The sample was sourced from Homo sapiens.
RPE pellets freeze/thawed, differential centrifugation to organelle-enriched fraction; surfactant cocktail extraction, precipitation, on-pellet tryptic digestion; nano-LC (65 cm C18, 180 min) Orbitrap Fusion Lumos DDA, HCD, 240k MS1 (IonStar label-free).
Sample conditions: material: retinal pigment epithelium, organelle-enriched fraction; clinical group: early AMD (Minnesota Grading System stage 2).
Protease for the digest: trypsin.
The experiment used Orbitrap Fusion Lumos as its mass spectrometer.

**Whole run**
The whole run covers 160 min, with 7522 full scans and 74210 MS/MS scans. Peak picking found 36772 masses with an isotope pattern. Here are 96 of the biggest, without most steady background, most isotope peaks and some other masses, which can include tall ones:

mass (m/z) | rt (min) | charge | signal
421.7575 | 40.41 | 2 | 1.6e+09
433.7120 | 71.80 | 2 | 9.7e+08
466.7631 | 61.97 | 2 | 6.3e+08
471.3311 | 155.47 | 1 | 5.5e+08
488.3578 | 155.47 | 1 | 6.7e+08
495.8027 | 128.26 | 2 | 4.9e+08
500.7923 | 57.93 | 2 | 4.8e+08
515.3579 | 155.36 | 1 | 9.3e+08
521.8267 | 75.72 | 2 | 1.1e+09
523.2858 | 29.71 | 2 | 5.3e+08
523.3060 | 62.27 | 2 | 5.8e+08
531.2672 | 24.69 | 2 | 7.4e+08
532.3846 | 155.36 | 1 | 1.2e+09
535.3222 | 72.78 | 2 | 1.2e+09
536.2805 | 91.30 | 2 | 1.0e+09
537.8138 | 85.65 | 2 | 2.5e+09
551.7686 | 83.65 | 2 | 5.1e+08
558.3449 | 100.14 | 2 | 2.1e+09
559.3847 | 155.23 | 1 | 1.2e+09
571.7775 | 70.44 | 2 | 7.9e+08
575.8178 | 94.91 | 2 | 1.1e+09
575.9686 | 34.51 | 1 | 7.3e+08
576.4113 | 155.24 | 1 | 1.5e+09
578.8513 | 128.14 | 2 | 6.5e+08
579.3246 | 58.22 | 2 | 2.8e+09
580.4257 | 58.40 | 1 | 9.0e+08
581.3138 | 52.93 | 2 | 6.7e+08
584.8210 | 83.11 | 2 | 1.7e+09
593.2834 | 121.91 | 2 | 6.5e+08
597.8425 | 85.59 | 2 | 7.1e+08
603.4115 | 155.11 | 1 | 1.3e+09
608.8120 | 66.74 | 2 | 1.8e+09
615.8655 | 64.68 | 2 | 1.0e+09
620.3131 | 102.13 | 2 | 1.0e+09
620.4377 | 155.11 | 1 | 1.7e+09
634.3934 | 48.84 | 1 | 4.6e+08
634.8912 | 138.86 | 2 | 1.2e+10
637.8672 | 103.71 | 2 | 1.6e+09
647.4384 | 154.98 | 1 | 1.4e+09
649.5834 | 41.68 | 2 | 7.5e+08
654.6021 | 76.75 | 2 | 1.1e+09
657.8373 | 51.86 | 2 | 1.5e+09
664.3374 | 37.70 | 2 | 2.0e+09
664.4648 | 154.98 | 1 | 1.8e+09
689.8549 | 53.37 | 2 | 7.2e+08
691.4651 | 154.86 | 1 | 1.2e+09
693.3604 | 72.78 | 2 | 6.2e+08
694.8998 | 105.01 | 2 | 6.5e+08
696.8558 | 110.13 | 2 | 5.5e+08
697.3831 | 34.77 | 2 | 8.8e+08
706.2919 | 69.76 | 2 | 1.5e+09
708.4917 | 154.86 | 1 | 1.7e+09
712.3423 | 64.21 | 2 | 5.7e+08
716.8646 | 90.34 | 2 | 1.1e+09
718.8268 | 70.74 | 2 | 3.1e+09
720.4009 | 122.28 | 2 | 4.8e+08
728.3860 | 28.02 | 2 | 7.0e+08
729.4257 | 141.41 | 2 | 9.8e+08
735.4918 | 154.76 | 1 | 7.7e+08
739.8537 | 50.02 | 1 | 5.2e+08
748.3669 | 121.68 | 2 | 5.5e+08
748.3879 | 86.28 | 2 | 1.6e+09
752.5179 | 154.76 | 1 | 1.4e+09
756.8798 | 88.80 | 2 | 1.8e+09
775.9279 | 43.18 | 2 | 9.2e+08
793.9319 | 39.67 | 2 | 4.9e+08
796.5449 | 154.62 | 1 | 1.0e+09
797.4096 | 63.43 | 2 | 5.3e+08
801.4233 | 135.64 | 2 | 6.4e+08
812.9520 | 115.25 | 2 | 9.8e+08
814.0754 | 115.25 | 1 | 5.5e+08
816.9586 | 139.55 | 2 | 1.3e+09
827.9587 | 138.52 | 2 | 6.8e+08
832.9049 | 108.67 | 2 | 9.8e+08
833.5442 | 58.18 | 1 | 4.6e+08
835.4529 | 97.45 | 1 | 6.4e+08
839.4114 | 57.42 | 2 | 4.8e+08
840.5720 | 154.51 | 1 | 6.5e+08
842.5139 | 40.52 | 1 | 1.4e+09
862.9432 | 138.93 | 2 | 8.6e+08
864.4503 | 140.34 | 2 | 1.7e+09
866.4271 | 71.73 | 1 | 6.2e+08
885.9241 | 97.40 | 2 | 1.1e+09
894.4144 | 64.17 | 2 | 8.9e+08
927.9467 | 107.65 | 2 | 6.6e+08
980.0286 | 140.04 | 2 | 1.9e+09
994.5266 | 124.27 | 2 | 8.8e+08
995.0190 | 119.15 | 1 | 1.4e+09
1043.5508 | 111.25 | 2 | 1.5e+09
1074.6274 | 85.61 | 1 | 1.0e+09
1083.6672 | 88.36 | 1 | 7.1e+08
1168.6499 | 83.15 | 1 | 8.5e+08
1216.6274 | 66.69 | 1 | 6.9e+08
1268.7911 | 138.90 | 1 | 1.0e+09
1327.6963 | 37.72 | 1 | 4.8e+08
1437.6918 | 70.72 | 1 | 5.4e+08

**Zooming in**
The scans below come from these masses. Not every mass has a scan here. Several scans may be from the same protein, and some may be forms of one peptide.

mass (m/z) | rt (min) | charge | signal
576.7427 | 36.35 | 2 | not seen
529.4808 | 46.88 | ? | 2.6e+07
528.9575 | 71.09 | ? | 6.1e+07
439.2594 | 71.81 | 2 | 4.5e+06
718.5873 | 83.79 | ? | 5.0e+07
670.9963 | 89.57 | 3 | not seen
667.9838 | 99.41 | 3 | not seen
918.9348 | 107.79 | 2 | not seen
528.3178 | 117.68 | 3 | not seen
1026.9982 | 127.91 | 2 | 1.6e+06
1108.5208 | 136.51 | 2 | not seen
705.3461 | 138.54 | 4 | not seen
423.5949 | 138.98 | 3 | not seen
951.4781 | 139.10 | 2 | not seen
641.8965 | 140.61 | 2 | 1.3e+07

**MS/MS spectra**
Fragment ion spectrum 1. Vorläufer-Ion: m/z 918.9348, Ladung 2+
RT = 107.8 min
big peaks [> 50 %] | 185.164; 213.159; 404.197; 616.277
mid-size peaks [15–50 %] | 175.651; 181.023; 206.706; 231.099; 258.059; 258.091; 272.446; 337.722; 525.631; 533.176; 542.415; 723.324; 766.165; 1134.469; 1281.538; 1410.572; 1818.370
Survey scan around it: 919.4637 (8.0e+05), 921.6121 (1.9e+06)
Interpretation: IVITEFGT[-18.0106]C[+57.0215]AFPDPC[+57.0215]K
Confidence: 0.35
Close rivals: none
Source protein: Retinoid isomerohydrolase (RPE65, Q16518), if the peptide is right
Peak labels:
404.20 → y3
616.28 → y5
213.16 → b2
185.16 → a2
1134.47 → y10
1410.57 → y12
1281.54 → y11
258.09 → internal PC[+57.0215]
231.10 → internal TE

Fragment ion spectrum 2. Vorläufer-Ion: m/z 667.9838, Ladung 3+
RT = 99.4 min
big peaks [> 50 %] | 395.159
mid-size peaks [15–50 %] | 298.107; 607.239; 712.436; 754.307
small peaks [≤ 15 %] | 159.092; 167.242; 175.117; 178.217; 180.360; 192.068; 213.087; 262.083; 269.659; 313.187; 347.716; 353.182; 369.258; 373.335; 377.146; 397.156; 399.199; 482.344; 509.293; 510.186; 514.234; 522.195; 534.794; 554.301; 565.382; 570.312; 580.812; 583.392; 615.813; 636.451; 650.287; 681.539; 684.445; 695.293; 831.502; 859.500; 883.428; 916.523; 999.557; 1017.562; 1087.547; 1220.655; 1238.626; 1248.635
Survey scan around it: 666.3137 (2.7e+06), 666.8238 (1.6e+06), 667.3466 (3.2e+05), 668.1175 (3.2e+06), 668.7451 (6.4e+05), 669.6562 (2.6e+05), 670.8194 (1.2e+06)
Interpretation: RIVITEFGTC[+57.0215]AFPDPC[+47.9847]K
Confidence: 0.90
Close rivals: none
Source protein: Retinoid isomerohydrolase (RPE65, Q16518)
Peak labels:
395.16 → y3
607.24 → y5
712.44 → b6
754.31 → y6
298.11 → y2
859.50 → b7
916.52 → b8
482.34 → b4
999.56 → b9-H2O
583.39 → b5
565.38 → b5-H2O
213.09 → internal PD
1248.64 → b11
1017.56 → b9
509.29 → b9 2+
510.19 → y4
831.50 → a7
369.26 → b3
377.15 → y3-H2O
615.81 → b11-H2O 2+
262.08 → internal TC[+57.0215]
347.72 → b6-H2O 2+

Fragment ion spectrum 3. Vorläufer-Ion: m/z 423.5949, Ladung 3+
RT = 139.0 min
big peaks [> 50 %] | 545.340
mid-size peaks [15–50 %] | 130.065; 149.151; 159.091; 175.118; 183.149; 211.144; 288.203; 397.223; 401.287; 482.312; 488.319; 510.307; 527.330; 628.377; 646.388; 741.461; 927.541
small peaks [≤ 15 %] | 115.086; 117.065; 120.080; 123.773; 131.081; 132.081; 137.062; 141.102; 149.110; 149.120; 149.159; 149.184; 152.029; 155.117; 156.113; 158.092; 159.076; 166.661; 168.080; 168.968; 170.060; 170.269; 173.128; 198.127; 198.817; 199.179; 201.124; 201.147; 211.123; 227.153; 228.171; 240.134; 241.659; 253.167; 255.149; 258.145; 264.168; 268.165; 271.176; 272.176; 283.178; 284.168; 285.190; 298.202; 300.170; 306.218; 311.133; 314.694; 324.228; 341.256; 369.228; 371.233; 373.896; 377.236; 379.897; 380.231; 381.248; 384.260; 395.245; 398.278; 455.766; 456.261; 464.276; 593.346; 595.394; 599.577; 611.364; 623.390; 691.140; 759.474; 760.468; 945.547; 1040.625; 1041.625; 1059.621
Interpretation: IPLWLTGSLLR
Confidence: 0.99
Close rivals: none
Source protein: Retinoid isomerohydrolase (RPE65, Q16518)
Peak labels:
545.34 → y5
510.31 → b4
397.22 → internal PLW
646.39 → y6
211.14 → b2
288.20 → y2
183.15 → a2
401.29 → y3
488.32 → y4
175.12 → y1
482.31 → a4
628.38 → y6-H2O
927.54 → y8-H2O
527.33 → y5-H2O
741.46 → y7-H2O
159.09 → imm. W
272.18 → internal LW-CO
271.18 → y2-NH3
324.23 → b3
623.39 → b5
300.17 → internal LW
173.13 → internal SL-CO
945.55 → y8
759.47 → y7
240.13 → internal GSL-H2O
595.39 → a5
264.17 → y5-H2O 2+
159.08 → internal TG
306.22 → b3-H2O
314.69 → y6-H2O 2+
158.09 → y1-NH3
201.12 → internal SL
1041.63 → y9-H2O isotope
371.23 → y7-H2O 2+
384.26 → y3-NH3
201.15 → y3 2+
258.15 → internal GSL
1040.63 → y9-H2O
464.28 → y8-H2O 2+
131.08 → internal TG-CO

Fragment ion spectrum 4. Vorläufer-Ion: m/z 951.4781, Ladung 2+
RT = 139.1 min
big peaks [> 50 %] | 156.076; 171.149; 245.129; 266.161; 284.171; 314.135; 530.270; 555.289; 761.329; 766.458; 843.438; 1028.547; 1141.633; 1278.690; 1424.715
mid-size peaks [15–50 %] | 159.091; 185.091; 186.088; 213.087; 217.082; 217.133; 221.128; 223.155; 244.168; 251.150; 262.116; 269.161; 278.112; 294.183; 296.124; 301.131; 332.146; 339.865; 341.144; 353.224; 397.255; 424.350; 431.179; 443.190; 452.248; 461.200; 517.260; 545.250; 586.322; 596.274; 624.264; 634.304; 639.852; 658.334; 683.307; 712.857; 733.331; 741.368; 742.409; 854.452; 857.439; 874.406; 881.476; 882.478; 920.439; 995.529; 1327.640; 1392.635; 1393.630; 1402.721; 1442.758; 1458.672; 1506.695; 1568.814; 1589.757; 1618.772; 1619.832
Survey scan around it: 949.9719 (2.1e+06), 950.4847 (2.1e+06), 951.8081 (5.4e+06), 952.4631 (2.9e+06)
Interpretation: SEPFYHLFDGQALLHK
Confidence: 0.99
Close rivals: none
Source protein: Retinoid isomerohydrolase (RPE65, Q16518)
Peak labels:
1141.63 → y10
284.17 → y2
843.44 → y14 2+
1424.72 → y12-NH3
1028.55 → y9
314.14 → b3
1278.69 → y11
766.46 → y7
245.13 → internal PF
266.16 → y2-H2O
761.33 → b6
733.33 → a6
251.15 → internal HL
217.13 → internal PF-CO
639.85 → y11 2+
1618.77 → b14
461.20 → b4
296.12 → b3-H2O
874.41 → b7
545.25 → internal PFYH
1393.63 → b12 isotope
712.86 → y12-NH3 2+
1392.64 → b12
397.26 → y3
881.48 → y8
658.33 → internal PFYHL
217.08 → b2
596.27 → a5
301.13 → internal YH
624.26 → b5
443.19 → b4-H2O
186.09 → internal GQ
223.16 → internal HL-CO

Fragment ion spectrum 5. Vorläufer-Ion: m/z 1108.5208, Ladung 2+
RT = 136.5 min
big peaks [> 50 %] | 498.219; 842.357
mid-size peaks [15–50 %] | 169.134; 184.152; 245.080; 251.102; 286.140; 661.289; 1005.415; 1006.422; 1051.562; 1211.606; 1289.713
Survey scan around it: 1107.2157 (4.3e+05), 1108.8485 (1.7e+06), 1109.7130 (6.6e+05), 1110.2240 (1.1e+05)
Interpretation: GVEVTDNALVNVYPVGEDYY
Confidence: 0.60
Close rivals: none
Source protein: Retinoid isomerohydrolase (RPE65, Q16518), if the peptide is right
Peak labels:
842.36 → y7
498.22 → internal PVGED
1005.42 → y8
1211.61 → b12
286.14 → b3

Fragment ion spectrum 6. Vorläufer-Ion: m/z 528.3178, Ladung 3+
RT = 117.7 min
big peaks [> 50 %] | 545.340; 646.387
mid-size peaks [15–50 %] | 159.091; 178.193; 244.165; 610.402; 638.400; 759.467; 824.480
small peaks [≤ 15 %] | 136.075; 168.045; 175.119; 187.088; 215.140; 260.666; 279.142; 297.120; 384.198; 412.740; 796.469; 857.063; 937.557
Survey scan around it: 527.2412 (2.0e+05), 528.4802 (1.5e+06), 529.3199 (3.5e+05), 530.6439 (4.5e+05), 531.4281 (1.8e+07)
Against scan 3, this peptide measures about 314.17 Da heavier. Shared peaks include that scan's y1, y5, y6 and y7. Moved by the same mass: that scan's b3 to 638.40 (b6 here), b4 to 824.48 (b7 here), b5 to 937.56 (b8 here).
Interpretation: TGRIPLWLTGSLLR
Confidence: 0.90
Close rivals: none
Source protein: Retinoid isomerohydrolase (RPE65, Q16518)
Peak labels:
646.39 → y6
545.34 → y5
824.48 → b7
159.09 → imm. W
638.40 → b6
759.47 → y7
610.40 → a6
412.74 → b7 2+
937.56 → b8
215.14 → internal LT
175.12 → y1

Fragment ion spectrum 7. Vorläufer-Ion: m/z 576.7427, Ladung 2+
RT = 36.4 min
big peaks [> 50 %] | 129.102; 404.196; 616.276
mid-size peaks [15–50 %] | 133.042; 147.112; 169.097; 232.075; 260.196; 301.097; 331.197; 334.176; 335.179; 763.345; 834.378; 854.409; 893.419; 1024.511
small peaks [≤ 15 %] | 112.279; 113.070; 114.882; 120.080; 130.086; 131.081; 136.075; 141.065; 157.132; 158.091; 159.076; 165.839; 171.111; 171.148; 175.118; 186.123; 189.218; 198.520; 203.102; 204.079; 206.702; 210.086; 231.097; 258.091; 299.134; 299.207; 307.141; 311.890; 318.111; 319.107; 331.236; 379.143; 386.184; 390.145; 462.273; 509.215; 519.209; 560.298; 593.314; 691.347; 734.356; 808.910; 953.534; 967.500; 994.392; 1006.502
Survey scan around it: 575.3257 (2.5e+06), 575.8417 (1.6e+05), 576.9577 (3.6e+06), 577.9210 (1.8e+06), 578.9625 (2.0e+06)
Interpretation: GTC[+57.0215]AFPDPC[+57.0215]K
Confidence: 0.99
Close rivals: none
Source protein: Retinoid isomerohydrolase (RPE65, Q16518)
Peak labels:
404.20 → y3
616.28 → y5
129.10 → y1-H2O
763.35 → y6
147.11 → y1
834.38 → y7
301.10 → b3-H2O
133.04 → imm. C(cam)
130.09 → y1-NH3
319.11 → b3
379.14 → internal C[+57.0215]AF
519.21 → b5-H2O
307.14 → y2
390.15 → b4
131.08 → a2
386.18 → y3-H2O
120.08 → imm. F
159.08 → b2
141.07 → b2-H2O

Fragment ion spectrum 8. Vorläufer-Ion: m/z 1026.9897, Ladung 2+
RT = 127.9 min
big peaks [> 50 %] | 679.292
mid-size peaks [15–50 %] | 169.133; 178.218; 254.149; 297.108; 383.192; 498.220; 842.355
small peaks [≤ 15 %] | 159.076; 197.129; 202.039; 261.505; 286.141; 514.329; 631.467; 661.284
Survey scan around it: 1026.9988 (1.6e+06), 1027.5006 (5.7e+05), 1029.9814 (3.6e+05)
Interpretation: GVEVTDNALVNVYPVGEDY
Confidence: 0.60
Close rivals: none
Source protein: Retinoid isomerohydrolase (RPE65, Q16518), if the peptide is right
Peak labels:
679.29 → y6
842.36 → y7
498.22 → internal PVGED
297.11 → y2
383.19 → internal PVGE
169.13 → internal PV-CO
254.15 → internal PVG
661.28 → y6-H2O
286.14 → b3
197.13 → internal PV

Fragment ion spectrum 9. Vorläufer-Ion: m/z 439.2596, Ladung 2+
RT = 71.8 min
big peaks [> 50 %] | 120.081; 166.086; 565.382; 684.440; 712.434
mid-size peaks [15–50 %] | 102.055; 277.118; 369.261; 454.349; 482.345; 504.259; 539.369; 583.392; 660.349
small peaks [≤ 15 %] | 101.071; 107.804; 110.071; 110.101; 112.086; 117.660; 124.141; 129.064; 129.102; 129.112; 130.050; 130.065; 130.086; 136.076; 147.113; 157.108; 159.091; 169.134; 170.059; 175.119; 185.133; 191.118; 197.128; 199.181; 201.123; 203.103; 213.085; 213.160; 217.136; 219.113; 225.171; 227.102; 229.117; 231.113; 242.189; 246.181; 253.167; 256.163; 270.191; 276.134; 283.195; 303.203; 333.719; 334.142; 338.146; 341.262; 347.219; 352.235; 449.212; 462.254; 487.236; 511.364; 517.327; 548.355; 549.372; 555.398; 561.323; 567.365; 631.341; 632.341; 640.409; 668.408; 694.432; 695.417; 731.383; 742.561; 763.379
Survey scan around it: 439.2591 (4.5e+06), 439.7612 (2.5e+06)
Against scan 2, this peptide measures about 1124.42 Da lighter. The peaks in common include scan 2's b3, b4, b5 and b6.
Interpretation: RIVITEF
Confidence: 0.95
Close rivals: none
Source protein: Retinoid isomerohydrolase (RPE65, Q16518)
Peak labels:
120.08 → imm. F
166.09 → y1
712.43 → b6
684.44 → a6
565.38 → b5-H2O
277.12 → y2-H2O
482.35 → b4
369.26 → b3
583.39 → b5
102.06 → imm. E
454.35 → a4
555.40 → a5
341.26 → a3
270.19 → b2
352.24 → b3-NH3
283.20 → b5-H2O 2+
253.17 → b2-NH3
129.11 → a1
213.16 → internal IV
112.09 → imm. R-NH3

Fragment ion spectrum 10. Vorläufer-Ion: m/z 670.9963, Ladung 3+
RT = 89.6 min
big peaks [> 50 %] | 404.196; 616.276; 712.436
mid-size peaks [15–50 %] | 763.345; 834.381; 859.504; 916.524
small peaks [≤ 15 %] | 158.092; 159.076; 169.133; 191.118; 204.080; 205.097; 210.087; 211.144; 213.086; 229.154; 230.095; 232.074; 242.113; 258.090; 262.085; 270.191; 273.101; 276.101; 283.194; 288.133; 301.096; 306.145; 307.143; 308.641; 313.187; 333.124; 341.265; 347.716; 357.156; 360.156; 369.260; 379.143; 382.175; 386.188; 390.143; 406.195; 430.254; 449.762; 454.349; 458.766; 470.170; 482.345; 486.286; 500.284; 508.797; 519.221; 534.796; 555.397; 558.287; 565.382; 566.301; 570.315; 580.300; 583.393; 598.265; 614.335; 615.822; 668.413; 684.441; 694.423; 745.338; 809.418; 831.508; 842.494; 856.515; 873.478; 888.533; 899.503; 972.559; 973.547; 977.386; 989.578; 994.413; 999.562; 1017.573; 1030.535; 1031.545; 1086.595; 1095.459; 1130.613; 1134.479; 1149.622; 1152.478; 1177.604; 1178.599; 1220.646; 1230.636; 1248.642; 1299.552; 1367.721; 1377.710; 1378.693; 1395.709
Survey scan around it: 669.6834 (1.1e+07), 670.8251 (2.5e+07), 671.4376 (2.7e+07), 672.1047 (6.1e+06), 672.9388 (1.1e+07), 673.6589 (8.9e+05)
Relative to scan 2, this peptide measures about 9.04 Da heavier. Shared peaks include that scan's b3, b4, b5, b6, b7, b8, b9 and b11. Moved by the same mass: scan 2's y2 to 307.14, y3 to 404.20, y4 to 519.22, y5 to 616.28, y6 to 763.35.
Interpretation: RIVITEFGTC[+57.0215]AFPDPC[+57.0215]K
Confidence: 0.99
Close rivals: none
Source protein: Retinoid isomerohydrolase (RPE65, Q16518)
Peak labels:
404.20 → y3
712.44 → b6
616.28 → y5
763.35 → y6
916.52 → b8
859.50 → b7
834.38 → y7
482.35 → b4
994.41 → y8
258.09 → internal PC[+57.0215]
1248.64 → b11
1017.57 → b9
307.14 → y2
999.56 → b9-H2O
308.64 → y5 2+
519.22 → y4
583.39 → b5
1220.65 → a11
684.44 → a6
831.51 → a7
565.38 → b5-H2O
213.09 → internal PD
369.26 → b3
232.07 → internal C[+57.0215]A
1152.48 → y10
580.30 → b10-H2O 2+
230.10 → internal PC[+57.0215]-CO
989.58 → a9
458.77 → b8 2+
379.14 → internal C[+57.0215]AF
1395.71 → b12
500.28 → b9-H2O 2+
1095.46 → y9
1367.72 → a12
288.13 → internal FGT-H2O
386.19 → y3-H2O
888.53 → a8
204.08 → internal C[+57.0215]A-CO
347.72 → b6-H2O 2+
1178.60 → b10 isotope
470.17 → internal PDPC[+57.0215]
615.82 → b11-H2O 2+
454.35 → a4
1177.60 → b10
205.10 → internal FG
283.19 → b5-H2O 2+
262.09 → internal TC[+57.0215]
1134.48 → y10-H2O
598.27 → y5-H2O
1230.64 → b11-H2O
360.16 → internal FPD
333.12 → internal TC[+57.0215]A
382.18 → y6 2+
430.25 → b7 2+
977.39 → y8-NH3
341.27 → a3
745.34 → y6-H2O
694.42 → b6-H2O
159.08 → internal GT
1378.69 → b12-NH3
306.15 → internal FGT
1377.71 → b12-H2O
899.50 → b8-NH3
1299.55 → y11
555.40 → a5
449.76 → b8-H2O 2+
390.14 → internal GTC[+57.0215]A
270.19 → b2

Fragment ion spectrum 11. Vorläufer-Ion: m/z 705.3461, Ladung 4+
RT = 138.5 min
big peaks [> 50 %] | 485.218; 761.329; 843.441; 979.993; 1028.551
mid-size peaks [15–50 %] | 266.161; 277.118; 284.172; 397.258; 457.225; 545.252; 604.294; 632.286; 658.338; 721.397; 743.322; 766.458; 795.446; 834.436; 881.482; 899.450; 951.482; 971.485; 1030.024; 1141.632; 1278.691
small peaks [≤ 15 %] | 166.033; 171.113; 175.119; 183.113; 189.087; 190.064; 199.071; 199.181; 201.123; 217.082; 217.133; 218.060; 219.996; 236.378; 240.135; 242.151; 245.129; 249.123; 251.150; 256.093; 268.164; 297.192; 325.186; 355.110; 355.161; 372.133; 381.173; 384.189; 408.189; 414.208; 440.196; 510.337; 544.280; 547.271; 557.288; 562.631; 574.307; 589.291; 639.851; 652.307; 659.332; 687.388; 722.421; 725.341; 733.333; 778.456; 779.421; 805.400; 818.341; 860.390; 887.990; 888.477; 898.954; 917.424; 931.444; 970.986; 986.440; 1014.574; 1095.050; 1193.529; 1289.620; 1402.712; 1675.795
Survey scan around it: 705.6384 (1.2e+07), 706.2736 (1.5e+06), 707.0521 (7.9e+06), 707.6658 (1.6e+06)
Against scan 4, the neutral mass is about 916.41 Da heavier. The peaks in common include that scan's y3, y7, y8, y9, y10, y11, y11 2+ and y14 2+.
Interpretation: C[+57.0215]GPGLFEVGSEPFYHLFDGQALLHK
Confidence: 0.99
Close rivals: none
Source protein: Retinoid isomerohydrolase (RPE65, Q16518)
Peak labels:
761.33 → b7
843.44 → y14 2+
485.22 → b5
979.99 → y17 2+
1028.55 → y9
632.29 → b6
284.17 → y2
881.48 → y8
766.46 → y7
457.23 → a5
1141.63 → y10
743.32 → b7-H2O
1278.69 → y11
277.12 → internal FE
545.25 → internal PFYH
604.29 → a6
971.49 → y17-NH3 2+
899.45 → y15-NH3 2+
266.16 → y2-H2O
397.26 → y3
951.48 → y16 2+
658.34 → internal PFYHL
834.44 → y14-H2O 2+
639.85 → y11 2+
217.13 → internal PF-CO
562.63 → y14 3+
805.40 → internal PFYHLF
898.95 → y15-H2O 2+
372.13 → b4
245.13 → internal PF
199.07 → internal SE-H2O
986.44 → b10-H2O
733.33 → a7
510.34 → y4
970.99 → y17-H2O 2+
917.42 → b9
251.15 → internal HL
408.19 → internal PFY
325.19 → internal GPGL
860.39 → b8
249.12 → internal FE-CO
218.06 → b2
171.11 → internal GL
544.28 → internal PGLFE
217.08 → internal SE
190.06 → a2
268.16 → internal PGL
189.09 → internal SE-CO

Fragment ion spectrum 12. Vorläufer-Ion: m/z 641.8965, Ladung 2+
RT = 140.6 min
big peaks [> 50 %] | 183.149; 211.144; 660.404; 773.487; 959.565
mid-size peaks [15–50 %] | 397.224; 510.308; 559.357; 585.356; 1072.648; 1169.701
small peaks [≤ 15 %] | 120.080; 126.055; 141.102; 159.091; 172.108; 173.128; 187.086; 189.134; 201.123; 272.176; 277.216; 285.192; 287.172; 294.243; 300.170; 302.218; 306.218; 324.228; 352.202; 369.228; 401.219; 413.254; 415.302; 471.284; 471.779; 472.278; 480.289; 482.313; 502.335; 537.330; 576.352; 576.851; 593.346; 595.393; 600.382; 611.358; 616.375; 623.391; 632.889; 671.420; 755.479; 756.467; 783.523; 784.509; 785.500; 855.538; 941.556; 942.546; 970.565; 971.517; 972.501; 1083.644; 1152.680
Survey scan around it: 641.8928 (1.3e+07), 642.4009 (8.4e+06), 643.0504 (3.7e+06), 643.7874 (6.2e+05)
Against scan 3, this peptide measures about 14.02 Da heavier. Recurring here: that scan's b2, b3, b4 and b5. Shifted by that mass: scan 3's y1 to 189.13, y2 to 302.22, y3 to 415.30, y4 to 502.34, y5 to 559.36.
Interpretation: IPLWLTGSLLR[+14.0157]
Confidence: 0.90
Close rivals: none
Source protein: Retinoid isomerohydrolase (RPE65, Q16518)
Peak labels:
959.57 → y8
773.49 → y7
660.40 → y6
211.14 → b2
183.15 → a2
1072.65 → y9
397.22 → internal PLW
559.36 → y5
585.36 → y10 2+
510.31 → b4
1169.70 → y10
159.09 → imm. W
482.31 → a4
324.23 → b3
300.17 → internal LW
272.18 → internal LW-CO
502.34 → y4
942.55 → y8-NH3
941.56 → y8-H2O
623.39 → b5
756.47 → y7-NH3
611.36 → internal PLWLT
576.85 → y10-H2O 2+ isotope
595.39 → a5
285.19 → y2-NH3
306.22 → b3-H2O
302.22 → y2
576.35 → y10-H2O 2+
471.78 → y8-NH3 2+
201.12 → internal SL
471.28 → y8-H2O 2+
755.48 → y7-H2O
413.25 → internal LWL
415.30 → y3
189.13 → y1
480.29 → y8 2+
1152.68 → y10-NH3
632.89 → precursor-H2O 2+
172.11 → y1-NH3
401.22 → internal WLT
173.13 → internal SL-CO

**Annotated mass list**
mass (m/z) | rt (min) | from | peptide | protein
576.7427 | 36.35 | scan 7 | GTC[+57.0215]AFPDPC[+57.0215]K | RPE65
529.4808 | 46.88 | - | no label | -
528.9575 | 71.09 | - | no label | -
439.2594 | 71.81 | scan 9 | RIVITEF | RPE65
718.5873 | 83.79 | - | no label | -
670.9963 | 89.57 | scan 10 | RIVITEFGTC[+57.0215]AFPDPC[+57.0215]K | RPE65
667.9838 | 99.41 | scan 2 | RIVITEFGTC[+57.0215]AFPDPC[+47.9847]K | RPE65
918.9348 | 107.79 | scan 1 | IVITEFGT[-18.0106]C[+57.0215]AFPDPC[+57.0215]K (only a guess) | RPE65, if the peptide is right
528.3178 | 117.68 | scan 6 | TGRIPLWLTGSLLR | RPE65
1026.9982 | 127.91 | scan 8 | GVEVTDNALVNVYPVGEDY (uncertain) | RPE65, if the peptide is right
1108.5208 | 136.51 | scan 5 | GVEVTDNALVNVYPVGEDYY (uncertain) | RPE65, if the peptide is right
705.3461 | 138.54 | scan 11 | C[+57.0215]GPGLFEVGSEPFYHLFDGQALLHK | RPE65
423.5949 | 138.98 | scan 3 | IPLWLTGSLLR | RPE65
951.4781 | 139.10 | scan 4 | SEPFYHLFDGQALLHK | RPE65
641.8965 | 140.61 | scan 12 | IPLWLTGSLLR[+14.0157] | RPE65

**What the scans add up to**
- Scans 2, 3, 4, 6, 7, 9, 10, 11 and 12: 7 peptides of Retinoid isomerohydrolase (RPE65, Q16518). These scans cover residues 31-69 and 97-113 of its 533 residues. Scans 1, 5 and 8 may belong here too.